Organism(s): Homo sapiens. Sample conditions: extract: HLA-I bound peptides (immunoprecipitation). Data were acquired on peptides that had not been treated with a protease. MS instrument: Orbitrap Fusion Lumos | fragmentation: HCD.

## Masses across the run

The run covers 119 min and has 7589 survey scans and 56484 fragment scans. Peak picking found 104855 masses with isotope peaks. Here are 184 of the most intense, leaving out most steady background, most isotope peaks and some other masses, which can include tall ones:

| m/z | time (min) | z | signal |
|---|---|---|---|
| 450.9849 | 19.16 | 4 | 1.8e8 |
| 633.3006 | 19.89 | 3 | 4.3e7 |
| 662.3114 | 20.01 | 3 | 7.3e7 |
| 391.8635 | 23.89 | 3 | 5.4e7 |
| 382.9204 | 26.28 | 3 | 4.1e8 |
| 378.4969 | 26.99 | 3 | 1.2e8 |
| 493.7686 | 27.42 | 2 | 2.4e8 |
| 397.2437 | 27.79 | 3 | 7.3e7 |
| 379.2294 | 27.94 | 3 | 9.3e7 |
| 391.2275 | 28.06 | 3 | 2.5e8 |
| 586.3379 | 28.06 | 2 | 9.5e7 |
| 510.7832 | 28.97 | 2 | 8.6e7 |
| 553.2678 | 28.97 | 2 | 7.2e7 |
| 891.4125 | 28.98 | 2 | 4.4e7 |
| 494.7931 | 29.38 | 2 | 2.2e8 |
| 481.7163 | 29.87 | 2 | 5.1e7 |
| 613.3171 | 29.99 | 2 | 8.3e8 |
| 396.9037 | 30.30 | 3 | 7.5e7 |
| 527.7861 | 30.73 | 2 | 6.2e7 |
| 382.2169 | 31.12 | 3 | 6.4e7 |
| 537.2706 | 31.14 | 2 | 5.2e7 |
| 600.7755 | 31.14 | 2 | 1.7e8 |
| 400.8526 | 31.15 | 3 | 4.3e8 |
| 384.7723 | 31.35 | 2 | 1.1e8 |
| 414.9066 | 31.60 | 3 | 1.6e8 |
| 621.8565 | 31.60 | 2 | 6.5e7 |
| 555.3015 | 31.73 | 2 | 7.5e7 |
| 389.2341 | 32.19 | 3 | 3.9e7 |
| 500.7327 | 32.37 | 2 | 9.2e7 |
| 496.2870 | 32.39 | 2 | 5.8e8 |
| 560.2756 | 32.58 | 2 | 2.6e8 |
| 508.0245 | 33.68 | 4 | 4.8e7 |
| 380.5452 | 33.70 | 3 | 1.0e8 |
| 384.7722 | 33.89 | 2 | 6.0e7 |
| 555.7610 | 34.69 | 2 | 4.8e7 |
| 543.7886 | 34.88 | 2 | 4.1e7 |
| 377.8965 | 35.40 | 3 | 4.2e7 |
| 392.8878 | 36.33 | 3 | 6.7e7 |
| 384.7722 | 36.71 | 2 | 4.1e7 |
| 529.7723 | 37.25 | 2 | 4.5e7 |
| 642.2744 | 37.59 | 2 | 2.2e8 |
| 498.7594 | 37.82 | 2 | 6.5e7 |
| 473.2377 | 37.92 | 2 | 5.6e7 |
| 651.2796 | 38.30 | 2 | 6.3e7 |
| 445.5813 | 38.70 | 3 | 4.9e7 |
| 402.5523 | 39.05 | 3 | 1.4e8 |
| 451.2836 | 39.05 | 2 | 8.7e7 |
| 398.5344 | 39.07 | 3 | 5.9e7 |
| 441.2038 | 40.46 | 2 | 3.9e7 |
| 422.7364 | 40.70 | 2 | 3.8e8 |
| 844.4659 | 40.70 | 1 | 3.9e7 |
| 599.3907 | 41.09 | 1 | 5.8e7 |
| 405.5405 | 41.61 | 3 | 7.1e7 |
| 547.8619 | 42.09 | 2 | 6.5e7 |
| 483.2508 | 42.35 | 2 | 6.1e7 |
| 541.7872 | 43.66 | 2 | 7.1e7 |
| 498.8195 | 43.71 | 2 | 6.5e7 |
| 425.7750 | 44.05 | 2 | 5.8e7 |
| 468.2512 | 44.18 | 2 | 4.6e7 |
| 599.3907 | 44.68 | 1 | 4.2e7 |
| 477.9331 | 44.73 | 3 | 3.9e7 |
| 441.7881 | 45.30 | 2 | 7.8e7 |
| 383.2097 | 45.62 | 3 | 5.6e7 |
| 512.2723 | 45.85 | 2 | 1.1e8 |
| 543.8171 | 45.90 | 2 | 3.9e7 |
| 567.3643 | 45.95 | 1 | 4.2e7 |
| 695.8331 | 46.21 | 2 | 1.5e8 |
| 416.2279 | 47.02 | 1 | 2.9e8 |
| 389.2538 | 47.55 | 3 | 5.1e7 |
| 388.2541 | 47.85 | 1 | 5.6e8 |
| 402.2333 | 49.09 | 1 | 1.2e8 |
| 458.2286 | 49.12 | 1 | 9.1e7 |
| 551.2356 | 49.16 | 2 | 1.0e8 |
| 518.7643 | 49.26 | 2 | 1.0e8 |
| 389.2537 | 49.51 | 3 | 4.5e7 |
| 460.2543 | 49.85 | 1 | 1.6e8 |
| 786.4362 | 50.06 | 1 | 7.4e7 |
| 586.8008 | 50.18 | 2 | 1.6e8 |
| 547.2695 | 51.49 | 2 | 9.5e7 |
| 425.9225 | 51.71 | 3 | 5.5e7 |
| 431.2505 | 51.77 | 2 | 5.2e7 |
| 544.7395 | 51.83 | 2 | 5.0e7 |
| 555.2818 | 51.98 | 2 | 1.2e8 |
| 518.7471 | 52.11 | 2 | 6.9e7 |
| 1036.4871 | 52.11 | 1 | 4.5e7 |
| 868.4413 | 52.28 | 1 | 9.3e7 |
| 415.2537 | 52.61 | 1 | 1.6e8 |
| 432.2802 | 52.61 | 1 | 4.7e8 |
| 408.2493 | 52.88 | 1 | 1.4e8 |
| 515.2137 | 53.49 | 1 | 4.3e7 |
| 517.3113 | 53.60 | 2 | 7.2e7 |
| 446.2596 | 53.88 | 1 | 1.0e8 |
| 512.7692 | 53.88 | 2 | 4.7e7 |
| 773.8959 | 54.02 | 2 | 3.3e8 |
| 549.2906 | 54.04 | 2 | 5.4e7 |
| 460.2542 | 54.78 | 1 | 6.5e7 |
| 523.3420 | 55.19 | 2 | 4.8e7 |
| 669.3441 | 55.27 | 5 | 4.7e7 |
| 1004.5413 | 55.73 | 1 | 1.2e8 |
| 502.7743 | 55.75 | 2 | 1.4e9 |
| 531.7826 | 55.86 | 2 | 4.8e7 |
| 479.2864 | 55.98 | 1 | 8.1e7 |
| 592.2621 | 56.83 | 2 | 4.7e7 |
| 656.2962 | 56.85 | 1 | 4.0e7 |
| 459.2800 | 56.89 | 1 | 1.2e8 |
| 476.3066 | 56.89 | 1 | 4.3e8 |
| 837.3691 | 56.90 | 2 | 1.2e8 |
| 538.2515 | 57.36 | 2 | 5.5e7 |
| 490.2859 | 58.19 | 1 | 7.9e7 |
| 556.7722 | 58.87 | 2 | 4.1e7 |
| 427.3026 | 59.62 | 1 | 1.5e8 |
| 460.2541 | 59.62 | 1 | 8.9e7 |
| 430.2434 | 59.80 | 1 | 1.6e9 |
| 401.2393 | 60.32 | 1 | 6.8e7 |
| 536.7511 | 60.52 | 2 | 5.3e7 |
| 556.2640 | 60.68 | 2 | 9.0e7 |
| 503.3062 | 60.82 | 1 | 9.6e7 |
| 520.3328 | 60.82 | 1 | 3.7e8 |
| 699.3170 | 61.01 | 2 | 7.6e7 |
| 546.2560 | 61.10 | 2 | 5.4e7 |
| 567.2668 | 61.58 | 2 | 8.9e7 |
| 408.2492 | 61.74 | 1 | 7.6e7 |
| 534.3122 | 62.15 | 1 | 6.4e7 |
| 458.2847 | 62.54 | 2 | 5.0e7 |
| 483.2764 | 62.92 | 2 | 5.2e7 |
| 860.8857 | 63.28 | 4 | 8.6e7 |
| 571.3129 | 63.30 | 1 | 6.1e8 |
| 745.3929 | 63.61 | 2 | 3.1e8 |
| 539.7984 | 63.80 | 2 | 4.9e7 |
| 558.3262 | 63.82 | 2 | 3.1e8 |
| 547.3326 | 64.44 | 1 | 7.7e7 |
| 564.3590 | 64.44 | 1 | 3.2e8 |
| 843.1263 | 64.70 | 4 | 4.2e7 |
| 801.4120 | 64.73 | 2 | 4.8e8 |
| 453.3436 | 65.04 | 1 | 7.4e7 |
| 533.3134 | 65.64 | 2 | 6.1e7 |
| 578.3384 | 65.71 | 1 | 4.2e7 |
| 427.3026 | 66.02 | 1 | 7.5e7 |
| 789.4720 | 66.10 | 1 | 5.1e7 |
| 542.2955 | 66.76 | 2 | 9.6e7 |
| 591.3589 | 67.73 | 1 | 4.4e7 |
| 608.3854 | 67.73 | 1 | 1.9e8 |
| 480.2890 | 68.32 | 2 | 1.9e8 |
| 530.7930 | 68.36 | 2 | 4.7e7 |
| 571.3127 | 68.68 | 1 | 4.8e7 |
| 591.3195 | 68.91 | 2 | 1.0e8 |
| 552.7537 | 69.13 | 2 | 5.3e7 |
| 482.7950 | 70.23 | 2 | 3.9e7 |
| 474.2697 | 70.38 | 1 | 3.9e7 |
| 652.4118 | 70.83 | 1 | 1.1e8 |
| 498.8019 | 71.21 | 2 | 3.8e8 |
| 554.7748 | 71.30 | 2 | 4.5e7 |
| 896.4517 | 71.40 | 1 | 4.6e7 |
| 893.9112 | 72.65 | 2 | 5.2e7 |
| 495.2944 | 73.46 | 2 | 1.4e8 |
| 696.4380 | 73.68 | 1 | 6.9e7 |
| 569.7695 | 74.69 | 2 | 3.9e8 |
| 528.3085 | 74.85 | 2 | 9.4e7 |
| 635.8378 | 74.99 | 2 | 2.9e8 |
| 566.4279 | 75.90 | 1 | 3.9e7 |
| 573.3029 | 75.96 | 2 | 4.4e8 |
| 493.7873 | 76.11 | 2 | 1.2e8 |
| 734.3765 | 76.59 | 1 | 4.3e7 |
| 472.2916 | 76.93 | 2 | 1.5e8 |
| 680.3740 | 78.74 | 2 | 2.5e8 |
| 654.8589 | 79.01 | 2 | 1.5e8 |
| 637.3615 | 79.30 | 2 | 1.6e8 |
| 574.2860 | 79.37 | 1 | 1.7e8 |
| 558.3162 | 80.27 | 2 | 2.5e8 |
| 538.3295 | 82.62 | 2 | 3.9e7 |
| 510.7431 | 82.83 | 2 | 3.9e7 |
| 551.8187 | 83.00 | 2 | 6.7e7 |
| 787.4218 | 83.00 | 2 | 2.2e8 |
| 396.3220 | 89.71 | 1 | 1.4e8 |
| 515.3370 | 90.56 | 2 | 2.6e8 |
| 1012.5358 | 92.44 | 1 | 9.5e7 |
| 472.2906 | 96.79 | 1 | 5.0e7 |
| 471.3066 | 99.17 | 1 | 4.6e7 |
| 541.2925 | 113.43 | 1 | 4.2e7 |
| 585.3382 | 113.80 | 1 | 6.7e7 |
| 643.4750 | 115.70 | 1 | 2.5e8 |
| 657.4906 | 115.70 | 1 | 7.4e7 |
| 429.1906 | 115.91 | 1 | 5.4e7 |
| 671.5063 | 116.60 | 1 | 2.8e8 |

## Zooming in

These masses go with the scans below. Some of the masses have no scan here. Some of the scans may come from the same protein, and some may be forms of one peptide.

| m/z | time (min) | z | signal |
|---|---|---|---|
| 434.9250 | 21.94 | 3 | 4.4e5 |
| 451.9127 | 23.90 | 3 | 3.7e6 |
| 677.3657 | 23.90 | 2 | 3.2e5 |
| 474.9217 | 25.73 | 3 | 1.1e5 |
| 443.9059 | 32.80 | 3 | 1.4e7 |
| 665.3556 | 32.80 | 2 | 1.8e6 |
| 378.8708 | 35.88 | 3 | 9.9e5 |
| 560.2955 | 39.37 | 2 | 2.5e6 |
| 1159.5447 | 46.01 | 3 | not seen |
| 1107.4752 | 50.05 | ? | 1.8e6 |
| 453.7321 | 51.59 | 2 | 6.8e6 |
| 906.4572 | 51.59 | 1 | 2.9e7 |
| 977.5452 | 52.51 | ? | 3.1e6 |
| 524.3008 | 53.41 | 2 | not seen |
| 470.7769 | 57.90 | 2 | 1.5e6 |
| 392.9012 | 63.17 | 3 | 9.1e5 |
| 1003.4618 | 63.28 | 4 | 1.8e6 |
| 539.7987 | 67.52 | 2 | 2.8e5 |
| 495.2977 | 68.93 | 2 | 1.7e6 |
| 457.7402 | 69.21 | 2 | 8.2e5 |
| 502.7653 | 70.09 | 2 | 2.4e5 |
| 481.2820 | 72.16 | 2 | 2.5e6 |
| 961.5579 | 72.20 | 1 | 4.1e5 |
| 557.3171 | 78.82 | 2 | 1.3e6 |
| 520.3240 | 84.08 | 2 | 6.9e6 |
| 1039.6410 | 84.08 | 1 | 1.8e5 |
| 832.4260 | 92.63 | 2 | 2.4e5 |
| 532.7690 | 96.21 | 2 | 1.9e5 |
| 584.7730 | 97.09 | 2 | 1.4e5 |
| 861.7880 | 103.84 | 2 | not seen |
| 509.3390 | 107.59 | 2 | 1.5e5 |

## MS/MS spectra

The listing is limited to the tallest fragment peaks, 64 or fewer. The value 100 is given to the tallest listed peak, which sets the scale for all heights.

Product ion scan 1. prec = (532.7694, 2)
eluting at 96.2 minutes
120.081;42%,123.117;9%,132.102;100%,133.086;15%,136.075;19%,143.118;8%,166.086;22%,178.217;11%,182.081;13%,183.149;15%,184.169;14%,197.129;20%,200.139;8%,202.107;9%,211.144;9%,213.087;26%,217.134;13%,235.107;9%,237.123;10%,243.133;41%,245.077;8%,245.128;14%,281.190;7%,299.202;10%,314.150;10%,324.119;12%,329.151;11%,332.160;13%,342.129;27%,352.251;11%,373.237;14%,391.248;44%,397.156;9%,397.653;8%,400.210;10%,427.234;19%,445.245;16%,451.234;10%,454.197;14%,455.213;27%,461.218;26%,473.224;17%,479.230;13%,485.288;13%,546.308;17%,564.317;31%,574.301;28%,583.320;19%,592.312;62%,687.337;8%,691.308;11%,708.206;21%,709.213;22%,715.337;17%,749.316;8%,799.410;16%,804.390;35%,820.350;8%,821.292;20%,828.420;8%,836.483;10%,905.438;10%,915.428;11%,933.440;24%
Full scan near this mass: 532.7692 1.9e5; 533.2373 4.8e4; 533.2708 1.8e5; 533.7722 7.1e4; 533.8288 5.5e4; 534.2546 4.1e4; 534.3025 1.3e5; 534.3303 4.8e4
Marked peaks:
y1 +L 132.10
y4 +PDE 473.22
b2 +LP 211.14
b4 +FS 445.25
b5 +F 592.31
b7 +PD 804.39
b8 +E 933.44
y2-18 243.13
y4-18 455.21
b4-18 427.23
b5-18 574.30
b8-18 915.43
a2 183.15
a5 564.32
a8 905.44
int(PFS-18) 314.15
int(PDE-18) 324.12
int(PFS) 332.16
int(PDE) 342.13
int(PFSF) 479.23
int(PFSFPD) 691.31
imm. F 120.08
Best hit: LPFSFPDEL
Certainty: 98%
Source protein: Phosphatidylinositol-3,5-bisphosphate 3-phosphatase MTMR14 (MTMR14, Q8NCE2)

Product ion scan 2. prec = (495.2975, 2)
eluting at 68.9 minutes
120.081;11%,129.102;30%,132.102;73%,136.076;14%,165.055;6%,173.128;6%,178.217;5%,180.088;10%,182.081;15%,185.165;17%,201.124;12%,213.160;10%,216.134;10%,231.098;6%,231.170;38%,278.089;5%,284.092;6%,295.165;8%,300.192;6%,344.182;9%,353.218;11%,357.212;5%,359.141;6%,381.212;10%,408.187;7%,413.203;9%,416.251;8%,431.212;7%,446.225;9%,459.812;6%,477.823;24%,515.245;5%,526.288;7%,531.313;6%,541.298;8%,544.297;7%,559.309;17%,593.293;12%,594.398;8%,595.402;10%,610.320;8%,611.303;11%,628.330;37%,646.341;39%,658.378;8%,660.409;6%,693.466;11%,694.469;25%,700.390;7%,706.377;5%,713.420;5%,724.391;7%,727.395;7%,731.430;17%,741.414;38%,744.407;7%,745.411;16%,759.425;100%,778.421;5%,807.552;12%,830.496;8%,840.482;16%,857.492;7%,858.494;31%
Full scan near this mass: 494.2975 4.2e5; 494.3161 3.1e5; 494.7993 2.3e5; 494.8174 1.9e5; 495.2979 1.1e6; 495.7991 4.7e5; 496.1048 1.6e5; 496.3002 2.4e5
Marked peaks:
y1 +L 132.10
y2 +V 231.17
b2 +SK 216.13
b4 +TE 446.23
b5 +I 559.31
b6 +S 646.34
b7 +L 759.43
b8 +V 858.49
y2-18 213.16
b5-18 541.30
b6-18 628.33
b7-18 741.41
b8-18 840.48
a5 531.31
a7 731.43
a8 830.50
int(IS-28) 173.13
int(IS) 201.12
int(TE) 231.10
int(SLV) 300.19
int(TEI) 344.18
int(TEIS) 431.21
Best hit: SKTEISLVL
Certainty: 99%
Source protein: Ras GTPase-activating-like protein IQGAP2 (IQGAP2, Q13576)

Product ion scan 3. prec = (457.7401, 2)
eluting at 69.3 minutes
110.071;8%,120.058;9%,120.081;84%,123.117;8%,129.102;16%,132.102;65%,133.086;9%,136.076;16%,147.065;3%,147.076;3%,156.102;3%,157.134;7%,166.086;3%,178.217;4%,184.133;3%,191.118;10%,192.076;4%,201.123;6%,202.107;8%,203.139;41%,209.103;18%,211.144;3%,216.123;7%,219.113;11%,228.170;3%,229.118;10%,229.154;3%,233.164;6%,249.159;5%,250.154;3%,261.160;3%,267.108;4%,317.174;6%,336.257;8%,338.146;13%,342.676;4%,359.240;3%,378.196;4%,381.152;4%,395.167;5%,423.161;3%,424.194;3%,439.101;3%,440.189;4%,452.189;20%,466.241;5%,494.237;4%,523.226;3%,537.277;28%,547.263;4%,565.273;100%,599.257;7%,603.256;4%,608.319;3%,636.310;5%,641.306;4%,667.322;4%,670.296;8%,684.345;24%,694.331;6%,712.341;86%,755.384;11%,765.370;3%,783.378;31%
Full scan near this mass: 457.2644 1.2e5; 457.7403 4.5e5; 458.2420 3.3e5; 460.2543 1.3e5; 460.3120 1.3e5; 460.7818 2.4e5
Marked peaks:
y1 +L 132.10
y2 +A 203.14
b2 +AH 209.10
b3 +E 338.15
b4 +G 395.17
b5 +G 452.19
b6 +I 565.27
b7 +F 712.34
b8 +A 783.38
b6-18 547.26
b7-18 694.33
b8-18 765.37
a5 424.19
a6 537.28
a7 684.35
a8 755.38
int(FA-28) 191.12
int(FA) 219.11
int(IF-28) 233.16
int(IF) 261.16
int(HE) 267.11
int(HEGG) 381.15
imm. H 110.07
imm. F 120.08
Best hit: AHEGGIFAL
Certainty: 99%
Source protein: Echinoderm microtubule-associated protein-like 1 (EML1, O00423)

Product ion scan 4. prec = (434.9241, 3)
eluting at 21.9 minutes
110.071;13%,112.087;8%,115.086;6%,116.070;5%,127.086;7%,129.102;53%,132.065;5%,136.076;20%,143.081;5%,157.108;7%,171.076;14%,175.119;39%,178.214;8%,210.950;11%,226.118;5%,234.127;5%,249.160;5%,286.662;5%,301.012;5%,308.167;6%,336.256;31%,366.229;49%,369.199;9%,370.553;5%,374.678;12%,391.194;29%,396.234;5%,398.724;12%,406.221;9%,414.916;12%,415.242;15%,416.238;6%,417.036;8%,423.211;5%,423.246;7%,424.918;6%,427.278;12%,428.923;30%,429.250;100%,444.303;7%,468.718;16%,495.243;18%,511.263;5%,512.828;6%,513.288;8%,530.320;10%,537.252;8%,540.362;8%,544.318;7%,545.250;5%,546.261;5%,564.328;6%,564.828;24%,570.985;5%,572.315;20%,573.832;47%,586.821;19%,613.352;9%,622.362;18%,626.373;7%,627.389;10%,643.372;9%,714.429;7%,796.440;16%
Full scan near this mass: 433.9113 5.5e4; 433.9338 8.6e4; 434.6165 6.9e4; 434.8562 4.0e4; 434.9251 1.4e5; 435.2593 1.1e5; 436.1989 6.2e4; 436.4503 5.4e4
Marked peaks:
y1 +R 175.12
y3 +LR 444.30
y6(2+) +SSL 366.23
y9(2+) +KAE 530.32
y10(2+) +S 573.83
b5 572.32
b5(2+) 286.66
b10(2+) 564.83
y1-18 157.11
y3-17 427.28
y4-17 540.36
y5-17 627.39
y6-17 714.43
a5 544.32
parent-18(3+) 428.92
parent-17(3+) 429.25
imm. R-17 112.09
Best hit: RSKAESSLLRR
Certainty: 90%
Source protein: Required for drug-induced death protein 1 (C1orf115, Q9H7X2)

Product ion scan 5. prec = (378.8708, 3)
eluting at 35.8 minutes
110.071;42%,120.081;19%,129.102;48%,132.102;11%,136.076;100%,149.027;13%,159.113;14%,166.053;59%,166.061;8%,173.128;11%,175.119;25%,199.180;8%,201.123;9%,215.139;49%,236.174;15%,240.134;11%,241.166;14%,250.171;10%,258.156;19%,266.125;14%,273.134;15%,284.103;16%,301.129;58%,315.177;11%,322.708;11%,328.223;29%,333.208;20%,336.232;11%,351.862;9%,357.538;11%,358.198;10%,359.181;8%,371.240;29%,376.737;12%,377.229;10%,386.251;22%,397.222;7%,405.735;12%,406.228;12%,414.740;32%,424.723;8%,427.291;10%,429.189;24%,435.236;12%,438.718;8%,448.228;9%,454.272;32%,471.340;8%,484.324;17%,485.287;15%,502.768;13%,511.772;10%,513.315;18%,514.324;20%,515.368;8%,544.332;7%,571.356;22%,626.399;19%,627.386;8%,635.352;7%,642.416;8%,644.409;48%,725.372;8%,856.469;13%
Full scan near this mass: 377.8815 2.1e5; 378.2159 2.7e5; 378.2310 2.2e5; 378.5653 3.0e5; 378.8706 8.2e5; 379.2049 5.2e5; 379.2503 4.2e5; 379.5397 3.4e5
Marked peaks:
y1 +M(ox) 166.05
b2 +YH 301.13
b3 +Q 429.19
b7 856.47
y2-64 215.14
y3-64 328.22
y4-64 427.29
y5-64 514.32
y6-64 642.42
b6-18 725.37
a2 273.13
parent-64(3+) 357.54
imm. H 110.07
imm. Y 136.08
Best hit: YHQKSVLIM(ox)
Certainty: 99%
Source protein: Glutamine--fructose-6-phosphate aminotransferase [isomerizing] 1 (GFPT1, Q06210)

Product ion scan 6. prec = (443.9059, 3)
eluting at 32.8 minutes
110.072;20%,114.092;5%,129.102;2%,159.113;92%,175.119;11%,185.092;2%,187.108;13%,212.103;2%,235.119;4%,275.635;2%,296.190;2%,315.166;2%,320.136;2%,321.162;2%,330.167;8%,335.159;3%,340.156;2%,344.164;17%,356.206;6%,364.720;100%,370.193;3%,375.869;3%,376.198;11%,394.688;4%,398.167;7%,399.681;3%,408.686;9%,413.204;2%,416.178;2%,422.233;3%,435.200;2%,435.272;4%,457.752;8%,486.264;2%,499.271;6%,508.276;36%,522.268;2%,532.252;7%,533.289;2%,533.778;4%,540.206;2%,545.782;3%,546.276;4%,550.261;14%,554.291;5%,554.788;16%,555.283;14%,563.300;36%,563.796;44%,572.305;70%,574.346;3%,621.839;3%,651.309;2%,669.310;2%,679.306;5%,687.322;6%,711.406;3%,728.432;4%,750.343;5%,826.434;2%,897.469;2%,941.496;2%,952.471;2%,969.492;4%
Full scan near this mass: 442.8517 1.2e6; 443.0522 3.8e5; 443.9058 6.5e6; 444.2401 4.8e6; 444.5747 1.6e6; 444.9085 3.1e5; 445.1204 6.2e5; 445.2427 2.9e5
Marked peaks:
y1 +R 175.12
y3 +FL 435.27
y4(2+) +R 296.19
y5 +H 728.43
y5(2+) 364.72
y6(2+) +D 422.23
y7(2+) +A 457.75
y8(2+) +T 508.28
y9(2+) +Q 572.31
y10(2+) +V 621.84
b2 +SV 187.11
b3 +Q 315.17
y4-17 574.35
y5-17 711.41
y5-17(2+) 356.21
y6-17 826.43
y7-17 897.47
y8-18(2+) 499.27
y9-18(2+) 563.30
y9-17(2+) 563.80
a2 159.11
int(QTAD) 416.18
imm. H 110.07
Best hit: SVQTADHRFLR
Certainty: 99%
Source protein: Fascin (FSCN1, Q16658)

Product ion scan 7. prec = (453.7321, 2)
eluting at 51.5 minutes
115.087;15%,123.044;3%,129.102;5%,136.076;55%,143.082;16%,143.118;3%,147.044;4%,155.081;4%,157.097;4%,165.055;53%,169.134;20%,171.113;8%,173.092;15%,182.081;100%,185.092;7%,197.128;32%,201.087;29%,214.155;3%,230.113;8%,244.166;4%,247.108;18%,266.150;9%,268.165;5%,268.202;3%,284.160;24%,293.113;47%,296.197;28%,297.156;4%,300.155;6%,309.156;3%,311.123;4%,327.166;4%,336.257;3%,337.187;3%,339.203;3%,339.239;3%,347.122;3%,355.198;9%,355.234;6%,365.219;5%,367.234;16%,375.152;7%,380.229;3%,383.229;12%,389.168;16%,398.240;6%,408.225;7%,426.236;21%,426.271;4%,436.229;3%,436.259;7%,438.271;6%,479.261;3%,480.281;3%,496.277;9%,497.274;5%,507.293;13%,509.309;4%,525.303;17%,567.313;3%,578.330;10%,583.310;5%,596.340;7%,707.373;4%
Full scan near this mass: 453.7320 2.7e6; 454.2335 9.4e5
Marked peaks:
y1 +Y 182.08
y2 +E 311.12
b2 +AA 143.08
b3 +S 230.11
b4 +P 327.17
b5 +V 426.24
b6 +V 525.30
b7 +A 596.34
y2-18 293.11
b4-18 309.16
b5-18 408.23
b6-18 507.29
b7-18 578.33
b8-18 707.37
a2 115.09
a5 398.24
int(VA-28) 143.12
int(SP-28) 157.10
int(PV-28) 169.13
int(VA) 171.11
int(AE-28) 173.09
int(SP) 185.09
int(PV) 197.13
int(AE) 201.09
int(SPV-18) 266.15
int(SPV) 284.16
int(PVV) 296.20
int(VAE) 300.16
int(ASPV) 355.20
int(PVVA) 367.23
int(SPVV) 383.23
int(PVVAE) 496.28
imm. Y 136.08
Best hit: AASPVVAEY
Certainty: 99%
Source protein: Lck-interacting transmembrane adapter 1 (LIME1, Q9H400)

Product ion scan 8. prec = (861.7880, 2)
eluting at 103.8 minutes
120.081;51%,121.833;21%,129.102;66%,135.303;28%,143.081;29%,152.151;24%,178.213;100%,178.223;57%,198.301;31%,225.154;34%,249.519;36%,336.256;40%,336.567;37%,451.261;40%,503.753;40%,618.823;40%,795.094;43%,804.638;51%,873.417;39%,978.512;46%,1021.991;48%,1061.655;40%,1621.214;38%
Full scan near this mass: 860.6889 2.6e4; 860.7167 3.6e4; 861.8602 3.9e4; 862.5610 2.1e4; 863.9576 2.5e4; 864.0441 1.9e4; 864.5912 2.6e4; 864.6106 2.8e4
Marked peaks: nothing assigned
Best hit: no confident match

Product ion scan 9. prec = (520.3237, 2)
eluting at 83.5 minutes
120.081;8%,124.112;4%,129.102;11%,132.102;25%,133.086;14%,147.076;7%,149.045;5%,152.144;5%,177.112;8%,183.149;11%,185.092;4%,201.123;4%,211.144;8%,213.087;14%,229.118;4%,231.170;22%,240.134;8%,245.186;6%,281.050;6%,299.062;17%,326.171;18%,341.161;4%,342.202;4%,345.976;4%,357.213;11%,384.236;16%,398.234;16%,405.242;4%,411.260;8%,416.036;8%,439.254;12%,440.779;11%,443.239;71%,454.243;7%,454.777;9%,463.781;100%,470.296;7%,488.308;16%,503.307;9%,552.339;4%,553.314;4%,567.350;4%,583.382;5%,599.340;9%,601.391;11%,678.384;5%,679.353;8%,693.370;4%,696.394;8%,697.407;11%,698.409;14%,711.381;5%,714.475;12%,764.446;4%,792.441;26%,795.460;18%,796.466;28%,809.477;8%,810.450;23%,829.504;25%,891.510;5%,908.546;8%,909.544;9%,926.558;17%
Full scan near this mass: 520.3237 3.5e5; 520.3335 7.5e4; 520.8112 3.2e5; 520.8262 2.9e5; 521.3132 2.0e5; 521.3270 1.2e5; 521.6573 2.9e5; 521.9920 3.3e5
Marked peaks:
y1 +L 132.10
y2 +V 231.17
y4 +KE 488.31
y5 +I 601.39
y6 +L 714.48
y7 +D 829.50
y8 +P 926.56
y8(2+) 463.78
b2 +LP 211.14
b3 +D 326.17
b4 +L 439.25
b5 +I 552.34
b7 +KE 809.48
b7(2+) 405.24
b8 +V 908.55
b8(2+) 454.78
y3-18 342.20
y4-18 470.30
y5-18 583.38
b8-17 891.51
a2 183.15
a4 411.26
int(PD-28) 185.09
int(DL-28) 201.12
int(PD) 213.09
int(DL) 229.12
int(KEV) 357.21
int(PDLIK) 567.35
int(PDLIKE) 696.39
b8 iso1 909.54
Best hit: LPDLIKEVL
Certainty: 99%
Source protein: Glutamine--fructose-6-phosphate aminotransferase [isomerizing] 1 (GFPT1, Q06210)

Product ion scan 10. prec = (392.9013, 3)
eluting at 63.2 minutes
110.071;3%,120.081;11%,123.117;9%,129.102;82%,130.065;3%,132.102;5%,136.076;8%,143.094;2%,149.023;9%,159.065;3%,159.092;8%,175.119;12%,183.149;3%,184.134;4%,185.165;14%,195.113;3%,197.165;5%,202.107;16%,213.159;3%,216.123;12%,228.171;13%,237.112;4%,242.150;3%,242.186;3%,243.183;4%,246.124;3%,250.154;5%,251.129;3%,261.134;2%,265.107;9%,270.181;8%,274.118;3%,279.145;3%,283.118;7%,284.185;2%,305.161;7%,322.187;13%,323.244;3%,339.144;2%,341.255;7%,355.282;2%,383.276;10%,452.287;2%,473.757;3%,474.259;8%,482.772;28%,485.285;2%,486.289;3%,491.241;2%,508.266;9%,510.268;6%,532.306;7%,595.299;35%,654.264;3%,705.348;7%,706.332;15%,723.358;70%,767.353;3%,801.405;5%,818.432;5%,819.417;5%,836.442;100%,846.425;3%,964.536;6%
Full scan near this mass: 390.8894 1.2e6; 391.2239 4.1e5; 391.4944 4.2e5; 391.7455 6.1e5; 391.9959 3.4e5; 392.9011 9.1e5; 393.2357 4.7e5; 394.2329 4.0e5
Marked peaks:
y1 +R 175.12
y2 +F 322.19
y3 +W 508.27
y4 +S 595.30
y5 +Q 723.36
y6 +I 836.44
y7 +K 964.54
y7(2+) 482.77
y8(2+) +V 532.31
b2 +IV 213.16
b3 +K 341.26
y2-17 305.16
y3-17 491.24
y3-17(2+) 246.12
y5-18 705.35
y5-17 706.33
y6-18 818.43
y6-17 819.42
y7-17(2+) 474.26
b3-18 323.24
a2 185.17
int(VK) 228.17
int(IQ) 242.15
int(KI) 242.19
int(SW) 274.12
imm. F 120.08
imm. W 159.09
Best hit: IVKIQSWFR
Certainty: 99%
Source protein: Ras GTPase-activating-like protein IQGAP2 (IQGAP2, Q13576)

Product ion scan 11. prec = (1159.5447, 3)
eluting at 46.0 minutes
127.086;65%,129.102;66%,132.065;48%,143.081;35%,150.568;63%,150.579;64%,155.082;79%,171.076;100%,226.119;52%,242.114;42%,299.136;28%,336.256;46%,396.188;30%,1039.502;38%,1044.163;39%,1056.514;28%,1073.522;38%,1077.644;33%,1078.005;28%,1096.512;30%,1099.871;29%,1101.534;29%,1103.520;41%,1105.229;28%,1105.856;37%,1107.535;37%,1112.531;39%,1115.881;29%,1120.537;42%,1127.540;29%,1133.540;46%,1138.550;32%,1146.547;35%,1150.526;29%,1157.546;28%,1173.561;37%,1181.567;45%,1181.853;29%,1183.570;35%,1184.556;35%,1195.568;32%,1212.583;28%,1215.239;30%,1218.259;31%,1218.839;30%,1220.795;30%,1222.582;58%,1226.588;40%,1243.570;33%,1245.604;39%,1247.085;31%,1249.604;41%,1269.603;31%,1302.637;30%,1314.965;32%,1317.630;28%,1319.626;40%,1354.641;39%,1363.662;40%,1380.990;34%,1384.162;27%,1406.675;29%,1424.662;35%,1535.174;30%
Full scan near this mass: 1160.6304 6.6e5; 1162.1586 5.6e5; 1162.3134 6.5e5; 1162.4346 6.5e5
Marked peaks: nothing assigned
Best hit: unknown

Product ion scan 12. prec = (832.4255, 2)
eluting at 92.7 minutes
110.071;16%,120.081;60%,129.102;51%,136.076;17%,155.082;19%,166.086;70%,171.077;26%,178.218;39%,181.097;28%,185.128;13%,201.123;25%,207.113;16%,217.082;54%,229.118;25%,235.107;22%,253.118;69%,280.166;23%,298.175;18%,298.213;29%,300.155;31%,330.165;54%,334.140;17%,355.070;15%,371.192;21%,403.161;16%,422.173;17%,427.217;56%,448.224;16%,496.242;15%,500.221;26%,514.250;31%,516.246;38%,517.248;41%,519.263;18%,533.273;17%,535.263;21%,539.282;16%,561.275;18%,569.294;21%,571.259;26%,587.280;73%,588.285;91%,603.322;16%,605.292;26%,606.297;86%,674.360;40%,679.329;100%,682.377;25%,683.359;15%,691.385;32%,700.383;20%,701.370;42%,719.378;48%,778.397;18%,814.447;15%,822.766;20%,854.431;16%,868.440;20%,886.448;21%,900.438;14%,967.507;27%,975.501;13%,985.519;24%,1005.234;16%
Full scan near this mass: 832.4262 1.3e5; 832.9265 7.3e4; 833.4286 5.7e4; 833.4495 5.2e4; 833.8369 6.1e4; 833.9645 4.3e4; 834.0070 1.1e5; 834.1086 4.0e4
Marked peaks:
y1 +F 166.09
y2 +S 253.12
y6 679.33
y7 +V 778.40
b2 +SE 217.08
b3 +L 330.17
b7 700.38
b9 +GE 886.45
b10 +V 985.52
y2-18 235.11
b6-18 569.29
b7-18 682.38
b9-18 868.44
b10-18 967.51
int(VPT-18) 280.17
int(VPT) 298.18
int(LGE) 300.16
int(EVPT) 427.22
int(PTVES) 514.25
imm. F 120.08
Best hit: SELLGSLGEVPTVESF
Certainty: 90%
Source protein: Ras GTPase-activating-like protein IQGAP2 (IQGAP2, Q13576)

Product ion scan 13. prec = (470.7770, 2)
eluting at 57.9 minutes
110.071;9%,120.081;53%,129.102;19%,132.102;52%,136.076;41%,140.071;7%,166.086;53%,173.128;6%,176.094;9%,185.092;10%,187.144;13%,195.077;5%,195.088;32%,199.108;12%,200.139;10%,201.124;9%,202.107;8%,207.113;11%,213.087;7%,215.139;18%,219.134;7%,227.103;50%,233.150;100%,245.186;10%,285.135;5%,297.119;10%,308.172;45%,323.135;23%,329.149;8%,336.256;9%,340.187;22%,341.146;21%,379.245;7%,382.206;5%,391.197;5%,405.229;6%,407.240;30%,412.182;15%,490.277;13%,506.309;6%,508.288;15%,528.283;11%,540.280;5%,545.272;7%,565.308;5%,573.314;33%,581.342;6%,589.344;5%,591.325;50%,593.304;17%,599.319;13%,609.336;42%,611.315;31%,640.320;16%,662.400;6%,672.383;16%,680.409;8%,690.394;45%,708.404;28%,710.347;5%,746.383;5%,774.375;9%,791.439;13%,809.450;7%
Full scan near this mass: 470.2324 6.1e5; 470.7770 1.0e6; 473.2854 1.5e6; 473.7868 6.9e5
Marked peaks:
y1 +L 132.10
y2 +T 233.15
b2 +GH 195.09
b3 +L 308.17
b4 +V 407.24
b5 +T 508.29
b6 +T 609.34
b7 +V 708.40
b8 +T 809.45
b8(2+) 405.23
y2-18 215.14
b5-18 490.28
b6-18 591.33
b7-18 690.39
b8-18 791.44
a4 379.25
a6 581.34
a7 680.41
int(VT-28) 173.13
int(VT) 201.12
imm. H 110.07
Best hit: GHLVTTVTL
Certainty: 99%
Source protein: Indolethylamine N-methyltransferase (INMT, O95050)

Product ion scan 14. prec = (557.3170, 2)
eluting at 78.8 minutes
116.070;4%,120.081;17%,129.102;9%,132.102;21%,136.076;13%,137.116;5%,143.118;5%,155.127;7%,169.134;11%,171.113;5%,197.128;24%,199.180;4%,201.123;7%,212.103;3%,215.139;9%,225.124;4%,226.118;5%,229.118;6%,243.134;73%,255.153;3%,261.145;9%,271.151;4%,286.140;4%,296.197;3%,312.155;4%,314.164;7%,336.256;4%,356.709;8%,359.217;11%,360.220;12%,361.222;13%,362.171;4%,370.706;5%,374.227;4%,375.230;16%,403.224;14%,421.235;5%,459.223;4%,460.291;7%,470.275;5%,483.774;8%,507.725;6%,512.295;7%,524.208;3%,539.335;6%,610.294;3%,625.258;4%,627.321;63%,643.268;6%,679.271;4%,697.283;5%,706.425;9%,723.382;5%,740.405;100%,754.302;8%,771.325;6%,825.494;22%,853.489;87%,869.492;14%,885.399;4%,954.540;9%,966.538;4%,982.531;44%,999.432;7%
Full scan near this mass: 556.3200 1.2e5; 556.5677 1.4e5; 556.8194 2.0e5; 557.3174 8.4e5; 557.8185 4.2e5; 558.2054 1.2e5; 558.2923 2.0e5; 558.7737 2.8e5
Marked peaks:
y1 +L 132.10
y2 +E 261.15
y3 +L 374.23
b2 +NR 271.15
b4 +IQ 512.30
b5 +D 627.32
b5(2+) 314.16
b6 +L 740.41
b6(2+) 370.71
b7 +L 853.49
b8 +E 982.53
y2-18 243.13
b5-17 610.29
b6-17 723.38
a7 825.49
a8 954.54
int(DL-28) 201.12
int(DL) 229.12
Best hit: NRIQDLLEL
Certainty: 99%
Source protein: Exportin-T (XPOT, O43592)

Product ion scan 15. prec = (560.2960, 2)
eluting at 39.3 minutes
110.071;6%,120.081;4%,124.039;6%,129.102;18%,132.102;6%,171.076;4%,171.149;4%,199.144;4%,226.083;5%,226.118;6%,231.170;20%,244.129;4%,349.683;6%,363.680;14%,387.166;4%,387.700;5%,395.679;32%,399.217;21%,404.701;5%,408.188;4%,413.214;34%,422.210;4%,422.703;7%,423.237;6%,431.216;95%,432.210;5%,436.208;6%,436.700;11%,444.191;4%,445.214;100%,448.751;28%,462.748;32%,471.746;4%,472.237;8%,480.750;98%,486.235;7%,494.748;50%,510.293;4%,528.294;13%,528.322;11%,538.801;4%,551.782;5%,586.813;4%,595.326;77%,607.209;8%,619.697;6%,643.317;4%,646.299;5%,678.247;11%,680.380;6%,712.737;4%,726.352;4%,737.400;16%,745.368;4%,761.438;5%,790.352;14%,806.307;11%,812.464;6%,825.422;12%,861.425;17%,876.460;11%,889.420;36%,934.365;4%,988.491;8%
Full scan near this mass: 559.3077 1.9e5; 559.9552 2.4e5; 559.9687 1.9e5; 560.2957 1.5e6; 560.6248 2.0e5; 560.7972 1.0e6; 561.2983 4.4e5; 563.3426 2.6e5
Marked peaks:
y1 +L 132.10
y2 +V 231.17
y6 761.44
y7 +D 876.46
b2 +DK 244.13
b5 +DRQ 643.32
b6 +M(ox) 790.35
b6(2+) 395.68
b7 +V 889.42
b7(2+) 445.21
b8 +V 988.49
b8(2+) 494.75
y7-64 812.46
b2-18 226.12
b6-64 726.35
b6-17(2+) 387.17
b7-64 825.42
b7-18(2+) 436.21
b7-17(2+) 436.70
b8-17(2+) 486.24
a7 861.43
parent-64(2+) 528.29
parent-17(2+) 551.78
Best hit: DKDRQM(ox)VVL
Certainty: 99%
Source protein: Glia maturation factor gamma (GMFG, O60234)

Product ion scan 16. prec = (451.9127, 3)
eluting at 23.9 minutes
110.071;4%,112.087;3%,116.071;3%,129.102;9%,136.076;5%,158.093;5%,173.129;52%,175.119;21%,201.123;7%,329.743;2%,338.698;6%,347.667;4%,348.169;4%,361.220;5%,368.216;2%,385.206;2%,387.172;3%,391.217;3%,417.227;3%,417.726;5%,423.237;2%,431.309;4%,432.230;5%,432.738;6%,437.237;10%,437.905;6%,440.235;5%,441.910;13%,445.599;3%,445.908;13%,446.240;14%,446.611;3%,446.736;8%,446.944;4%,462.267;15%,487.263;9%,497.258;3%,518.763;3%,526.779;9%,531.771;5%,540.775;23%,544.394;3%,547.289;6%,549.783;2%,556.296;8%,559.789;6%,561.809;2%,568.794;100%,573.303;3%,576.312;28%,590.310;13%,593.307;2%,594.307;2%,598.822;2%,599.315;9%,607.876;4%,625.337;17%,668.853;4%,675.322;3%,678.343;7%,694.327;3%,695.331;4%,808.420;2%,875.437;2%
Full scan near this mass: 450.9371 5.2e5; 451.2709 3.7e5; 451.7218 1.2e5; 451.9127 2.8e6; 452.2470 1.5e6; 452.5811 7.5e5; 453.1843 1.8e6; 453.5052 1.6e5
Marked peaks:
y1 +R 175.12
y3 +SV 361.22
y4 +T 462.27
y6 +SE 678.34
y7(2+) +R 417.73
y9(3+) +YR 385.21
b2 +SL 201.12
b5(2+) +YRR 338.70
b7(2+) +SE 446.74
b8(2+) +T 497.26
b9(2+) +S 540.78
b10(2+) +V 590.31
y1-17 158.09
y5-18 573.30
y8-17(2+) 487.26
y9-17(2+) 568.79
y10-17(2+) 625.34
b7-17 875.44
b9-18(2+) 531.77
a2 173.13
parent-18(3+) 445.91
parent-17(3+) 446.24
imm. R-17 112.09
imm. Y 136.08
Best hit: SLYRRSETSVR
Certainty: 99%
Source protein: Schlafen family member 11 (SLFN11, Q7Z7L1)

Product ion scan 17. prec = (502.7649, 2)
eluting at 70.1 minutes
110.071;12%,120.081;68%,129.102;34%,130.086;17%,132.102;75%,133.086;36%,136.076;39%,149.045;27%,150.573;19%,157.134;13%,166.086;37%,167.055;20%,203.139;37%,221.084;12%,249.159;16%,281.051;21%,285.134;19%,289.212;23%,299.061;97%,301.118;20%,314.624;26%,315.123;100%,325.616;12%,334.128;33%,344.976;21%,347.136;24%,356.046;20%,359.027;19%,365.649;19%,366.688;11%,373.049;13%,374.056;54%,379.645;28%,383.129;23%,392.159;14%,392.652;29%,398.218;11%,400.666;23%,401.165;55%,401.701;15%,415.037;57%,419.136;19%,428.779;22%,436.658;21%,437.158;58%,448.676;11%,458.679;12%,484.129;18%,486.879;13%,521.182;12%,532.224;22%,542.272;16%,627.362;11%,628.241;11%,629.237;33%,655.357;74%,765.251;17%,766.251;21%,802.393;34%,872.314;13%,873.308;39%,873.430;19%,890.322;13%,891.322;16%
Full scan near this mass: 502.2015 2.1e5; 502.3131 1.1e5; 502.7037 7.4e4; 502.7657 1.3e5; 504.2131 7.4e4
Marked peaks:
y1 +L 132.10
y2 +A 203.14
b2 +FH 285.13
b3 +L 398.22
b5 +SG 542.27
b6 +I 655.36
b7 +M(ox) 802.39
b7(2+) 401.70
b8 +A 873.43
a6 627.36
imm. H 110.07
imm. F 120.08
Best hit: FHLSGIM(ox)AL
Certainty: 50%
Alternative assignments: FHLSGIM(ox)AI (50%)
I/L variants: identical fragment masses.
Source protein: Sodium/hydrogen exchanger 1 (SLC9A1, P19634) (or a close relative)

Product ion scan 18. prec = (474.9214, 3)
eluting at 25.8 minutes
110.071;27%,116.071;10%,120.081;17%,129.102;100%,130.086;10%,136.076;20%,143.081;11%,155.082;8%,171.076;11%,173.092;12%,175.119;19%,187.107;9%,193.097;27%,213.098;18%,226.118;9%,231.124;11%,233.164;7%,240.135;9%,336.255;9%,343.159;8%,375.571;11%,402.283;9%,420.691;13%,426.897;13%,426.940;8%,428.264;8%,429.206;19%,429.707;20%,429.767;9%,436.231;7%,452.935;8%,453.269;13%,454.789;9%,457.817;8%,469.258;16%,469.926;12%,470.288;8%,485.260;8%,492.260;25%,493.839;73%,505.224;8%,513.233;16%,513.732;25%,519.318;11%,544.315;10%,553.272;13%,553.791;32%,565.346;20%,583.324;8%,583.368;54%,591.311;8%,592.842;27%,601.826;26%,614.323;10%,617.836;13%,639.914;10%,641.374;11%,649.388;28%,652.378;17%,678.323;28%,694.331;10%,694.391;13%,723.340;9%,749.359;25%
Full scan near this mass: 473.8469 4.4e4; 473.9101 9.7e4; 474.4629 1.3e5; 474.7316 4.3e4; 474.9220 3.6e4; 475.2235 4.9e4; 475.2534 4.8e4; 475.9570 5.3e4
Marked peaks:
y1 +R 175.12
y3 +VK 402.28
y4 +Y 565.35
y5 +E 694.39
y7(2+) +FQ 485.26
y8(2+) +H 553.79
y9(2+) +K 617.84
b7(2+) 429.71
b2-18 171.08
b4-18 436.23
imm. H 110.07
imm. F 120.08
imm. Y 136.08
Best hit: STKHFQEYVKR
Certainty: 99%
Source protein: Schlafen family member 11 (SLFN11, Q7Z7L1)

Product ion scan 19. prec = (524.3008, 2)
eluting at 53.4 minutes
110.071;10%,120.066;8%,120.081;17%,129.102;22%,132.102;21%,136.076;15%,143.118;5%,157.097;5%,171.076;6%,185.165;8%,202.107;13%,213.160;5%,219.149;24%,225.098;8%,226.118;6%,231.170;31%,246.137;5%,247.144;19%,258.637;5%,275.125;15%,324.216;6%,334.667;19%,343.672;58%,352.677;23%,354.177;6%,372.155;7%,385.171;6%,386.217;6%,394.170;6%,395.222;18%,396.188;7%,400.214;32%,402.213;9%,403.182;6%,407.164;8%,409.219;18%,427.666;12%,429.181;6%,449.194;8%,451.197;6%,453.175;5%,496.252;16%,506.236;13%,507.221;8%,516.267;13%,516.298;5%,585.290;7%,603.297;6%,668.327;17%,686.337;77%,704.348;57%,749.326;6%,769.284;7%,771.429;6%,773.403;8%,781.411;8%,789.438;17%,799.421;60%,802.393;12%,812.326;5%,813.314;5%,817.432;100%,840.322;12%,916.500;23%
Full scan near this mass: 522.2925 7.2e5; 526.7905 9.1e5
Marked peaks:
y1 +L 132.10
y2 +V 231.17
b2 +HH 275.13
b3 +Q 403.18
b4 +L 516.27
b4(2+) 258.64
b5 +S 603.30
b6 +T 704.35
b6(2+) 352.68
b7 +L 817.43
b7(2+) 409.22
b8 +V 916.50
y2-18 213.16
b3-18 385.17
b5-18 585.29
b6-18 686.34
b6-18(2+) 343.67
b7-18 799.42
b7-18(2+) 400.21
a7 789.44
imm. H 110.07
Best hit: HHQLSTLVL
Certainty: 99%
Source protein: CD180 antigen (CD180, Q99467)

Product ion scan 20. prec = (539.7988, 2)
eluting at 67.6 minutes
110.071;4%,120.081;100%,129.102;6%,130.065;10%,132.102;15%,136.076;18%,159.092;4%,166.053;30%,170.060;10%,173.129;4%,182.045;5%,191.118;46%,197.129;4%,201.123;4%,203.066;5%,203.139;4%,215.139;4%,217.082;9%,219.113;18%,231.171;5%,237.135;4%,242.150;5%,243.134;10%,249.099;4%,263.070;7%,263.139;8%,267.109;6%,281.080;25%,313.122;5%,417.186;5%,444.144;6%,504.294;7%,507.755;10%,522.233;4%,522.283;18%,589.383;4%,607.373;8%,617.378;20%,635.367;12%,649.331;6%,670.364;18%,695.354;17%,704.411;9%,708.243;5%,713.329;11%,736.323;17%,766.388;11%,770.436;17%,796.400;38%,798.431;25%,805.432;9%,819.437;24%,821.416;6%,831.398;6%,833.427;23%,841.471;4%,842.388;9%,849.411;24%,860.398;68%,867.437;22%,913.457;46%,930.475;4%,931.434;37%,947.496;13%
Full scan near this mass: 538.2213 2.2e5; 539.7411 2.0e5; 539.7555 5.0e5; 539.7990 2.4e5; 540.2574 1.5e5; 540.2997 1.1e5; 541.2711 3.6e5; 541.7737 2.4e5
Marked peaks:
y1 +L 132.10
b4 504.29
b5 +L 617.38
b6 +S 704.41
b7 +D 819.44
b8 +Q 947.50
y2-18 242.15
y2-17 243.13
b8-17 930.48
a5 589.38
imm. F 120.08
Best hit: FRSLLSDQL
Certainty: 90%
Source protein: Schlafen family member 11 (SLFN11, Q7Z7L1) (or a close relative)
Probably mixed in: FAFRIYDM(ox) [z=2] - y1 166.05, b2 219.11, y2 281.08, y3 444.14, b4 522.28, b5 635.37, y5 713.33, b6 798.43, y6 860.40, b7 913.46, y7 931.43

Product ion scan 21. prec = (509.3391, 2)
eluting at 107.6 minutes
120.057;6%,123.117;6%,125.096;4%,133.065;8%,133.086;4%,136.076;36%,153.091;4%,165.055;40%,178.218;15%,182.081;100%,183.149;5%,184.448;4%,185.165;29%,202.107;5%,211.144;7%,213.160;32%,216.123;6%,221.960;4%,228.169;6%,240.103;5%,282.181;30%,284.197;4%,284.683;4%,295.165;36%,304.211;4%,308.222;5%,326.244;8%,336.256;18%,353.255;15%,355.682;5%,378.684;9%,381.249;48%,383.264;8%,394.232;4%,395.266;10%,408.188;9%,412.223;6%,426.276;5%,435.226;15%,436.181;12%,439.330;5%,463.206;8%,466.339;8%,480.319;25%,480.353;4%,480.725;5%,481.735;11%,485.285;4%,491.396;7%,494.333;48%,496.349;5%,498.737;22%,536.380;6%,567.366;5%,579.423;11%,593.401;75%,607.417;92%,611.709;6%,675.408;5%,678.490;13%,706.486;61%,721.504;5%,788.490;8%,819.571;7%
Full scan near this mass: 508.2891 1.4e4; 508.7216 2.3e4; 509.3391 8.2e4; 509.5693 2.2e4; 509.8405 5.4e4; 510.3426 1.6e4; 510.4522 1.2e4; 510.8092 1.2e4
Marked peaks:
y1 +Y 182.08
y3 +IV 394.23
b2 +VI 213.16
b3 +L 326.24
b4 +G 383.26
b5 +L 496.35
y6-17 675.41
y7-17 788.49
b6-17 607.42
b6-17(2+) 304.21
b8-17 819.57
a2 185.17
int(ILG) 284.20
imm. Y 136.08
Best hit: VILGLKIVY
Certainty: 85%
Source protein: Prominin-1 (PROM1, O43490)

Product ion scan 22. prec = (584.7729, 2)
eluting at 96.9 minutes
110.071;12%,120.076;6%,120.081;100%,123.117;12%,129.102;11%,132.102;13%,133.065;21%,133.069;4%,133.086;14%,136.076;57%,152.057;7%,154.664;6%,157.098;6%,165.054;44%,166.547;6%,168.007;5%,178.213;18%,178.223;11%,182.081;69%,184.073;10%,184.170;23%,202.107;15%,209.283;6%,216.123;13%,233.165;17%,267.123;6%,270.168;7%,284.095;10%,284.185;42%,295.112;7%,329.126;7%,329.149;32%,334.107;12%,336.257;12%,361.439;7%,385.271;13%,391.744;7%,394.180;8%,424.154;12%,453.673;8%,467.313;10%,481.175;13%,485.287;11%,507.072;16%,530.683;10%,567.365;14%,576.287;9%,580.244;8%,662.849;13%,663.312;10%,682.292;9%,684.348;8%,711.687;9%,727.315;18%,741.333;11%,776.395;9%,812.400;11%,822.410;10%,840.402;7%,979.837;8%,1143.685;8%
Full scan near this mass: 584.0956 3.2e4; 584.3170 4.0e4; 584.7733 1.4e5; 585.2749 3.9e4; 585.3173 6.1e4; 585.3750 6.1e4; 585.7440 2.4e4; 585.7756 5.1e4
Marked peaks:
y1 +Y 182.08
y2 +F 329.15
b3 +VFM(ox) 394.18
b5 +EG 580.24
b6 +F 727.32
b7 +L 840.40
b6-64 663.31
b7-64 776.40
a7 812.40
int(M(ox)EG) 334.11
int(FM(ox)E) 424.15
int(FM(ox)EG) 481.18
imm. F 120.08
imm. Y 136.08
Best hit: VFM(ox)EGFLFY
Certainty: 90%
Source protein: Transmembrane protein 45B (TMEM45B, Q96B21)

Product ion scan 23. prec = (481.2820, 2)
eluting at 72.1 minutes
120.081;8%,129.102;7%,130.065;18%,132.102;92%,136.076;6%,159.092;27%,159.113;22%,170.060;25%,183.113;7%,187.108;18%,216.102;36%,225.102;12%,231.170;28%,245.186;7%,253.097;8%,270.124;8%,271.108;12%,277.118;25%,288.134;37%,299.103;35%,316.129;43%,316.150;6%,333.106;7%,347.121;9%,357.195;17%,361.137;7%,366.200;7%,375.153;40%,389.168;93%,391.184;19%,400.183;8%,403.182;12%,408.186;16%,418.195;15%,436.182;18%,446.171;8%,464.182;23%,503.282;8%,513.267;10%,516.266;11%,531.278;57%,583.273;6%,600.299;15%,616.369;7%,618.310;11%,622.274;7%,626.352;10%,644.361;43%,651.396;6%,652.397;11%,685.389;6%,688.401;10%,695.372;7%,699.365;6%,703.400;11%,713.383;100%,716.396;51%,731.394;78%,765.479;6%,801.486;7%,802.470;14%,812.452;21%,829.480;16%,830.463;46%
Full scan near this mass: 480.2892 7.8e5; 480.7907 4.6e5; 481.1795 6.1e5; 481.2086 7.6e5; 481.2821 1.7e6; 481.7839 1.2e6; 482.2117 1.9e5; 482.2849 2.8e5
Marked peaks:
y1 +L 132.10
y2 +V 231.17
b4 418.20
b5 +I 531.28
b6 +L 644.36
b7 +S 731.39
b7(2+) 366.20
b8 +V 830.46
b4-18 400.18
b5-18 513.27
b6-18 626.35
b7-18 713.38
b7-18(2+) 357.20
b8-18 812.45
a5 503.28
a6 616.37
a7 703.40
a8 802.47
int(SDI) 316.15
int(SSDI) 403.18
Best hit: KSSDILSVL
Certainty: 99%
Source protein: Ras GTPase-activating-like protein IQGAP2 (IQGAP2, Q13576)

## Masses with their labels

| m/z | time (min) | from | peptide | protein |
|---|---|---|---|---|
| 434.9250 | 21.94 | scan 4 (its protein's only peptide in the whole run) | RSKAESSLLRR | C1orf115 (rests on one peptide) |
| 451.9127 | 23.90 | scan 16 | SLYRRSETSVR | SLFN11 |
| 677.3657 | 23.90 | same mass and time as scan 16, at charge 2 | SLYRRSETSVR | SLFN11 |
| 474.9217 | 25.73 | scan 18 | STKHFQEYVKR | SLFN11 |
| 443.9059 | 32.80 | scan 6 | SVQTADHRFLR | FSCN1 |
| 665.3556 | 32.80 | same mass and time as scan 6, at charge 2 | SVQTADHRFLR | FSCN1 |
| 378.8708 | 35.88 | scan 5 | YHQKSVLIM(ox) | GFPT1 |
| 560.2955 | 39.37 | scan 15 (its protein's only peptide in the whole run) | DKDRQM(ox)VVL | GMFG (rests on one peptide) |
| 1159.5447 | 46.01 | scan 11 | unknown | - |
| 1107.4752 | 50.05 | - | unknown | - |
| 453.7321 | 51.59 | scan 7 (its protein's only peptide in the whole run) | AASPVVAEY | LIME1 (rests on one peptide) |
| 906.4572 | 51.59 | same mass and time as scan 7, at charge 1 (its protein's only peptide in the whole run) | AASPVVAEY | LIME1 (rests on one peptide) |
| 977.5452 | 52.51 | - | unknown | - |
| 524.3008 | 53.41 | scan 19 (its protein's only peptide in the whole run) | HHQLSTLVL | CD180 (rests on one peptide) |
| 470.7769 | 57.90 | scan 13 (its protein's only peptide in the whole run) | GHLVTTVTL | INMT (rests on one peptide) |
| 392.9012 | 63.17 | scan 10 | IVKIQSWFR | IQGAP2 |
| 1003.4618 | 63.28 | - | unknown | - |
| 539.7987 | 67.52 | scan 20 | FRSLLSDQL | SLFN11 (or a close relative) |
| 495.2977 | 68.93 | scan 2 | SKTEISLVL | IQGAP2 |
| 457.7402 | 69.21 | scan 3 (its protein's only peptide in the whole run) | AHEGGIFAL | EML1 (rests on one peptide) |
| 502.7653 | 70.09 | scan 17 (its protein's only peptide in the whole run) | FHLSGIM(ox)AL (I or L uncertain) | SLC9A1 (or a close relative) (rests on one peptide) |
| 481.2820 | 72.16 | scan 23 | KSSDILSVL | IQGAP2 |
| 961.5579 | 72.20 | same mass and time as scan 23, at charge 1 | KSSDILSVL | IQGAP2 |
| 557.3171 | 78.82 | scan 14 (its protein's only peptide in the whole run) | NRIQDLLEL | XPOT (rests on one peptide) |
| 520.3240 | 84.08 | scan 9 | LPDLIKEVL | GFPT1 |
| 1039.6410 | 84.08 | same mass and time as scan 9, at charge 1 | LPDLIKEVL | GFPT1 |
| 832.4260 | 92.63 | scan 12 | SELLGSLGEVPTVESF | IQGAP2 |
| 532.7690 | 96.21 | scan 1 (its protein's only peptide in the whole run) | LPFSFPDEL | MTMR14 (rests on one peptide) |
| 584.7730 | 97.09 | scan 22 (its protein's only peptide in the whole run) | VFM(ox)EGFLFY | TMEM45B (rests on one peptide) |
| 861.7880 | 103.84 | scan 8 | unknown | - |
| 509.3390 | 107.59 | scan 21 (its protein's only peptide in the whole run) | VILGLKIVY | PROM1 (rests on one peptide) |

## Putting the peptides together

- Scans 2, 10, 12 and 23: 4 peptides of Ras GTPase-activating-like protein IQGAP2 (IQGAP2, Q13576). These scans cover residues 553-561, 724-732, 1238-1253 and 1274-1282 of its 1575 residues.
- Scans 5 and 9: 2 peptides of Glutamine--fructose-6-phosphate aminotransferase [isomerizing] 1 (GFPT1, Q06210). These scans cover residues 531-539 and 553-561 of its 699 residues.
- Scans 16, 18 and 20: 3 peptides of Schlafen family member 11 (SLFN11, Q7Z7L1). These scans cover residues 131-141, 219-229 and 561-569 of its 901 residues. 1 of the peptides could also come from a close relative.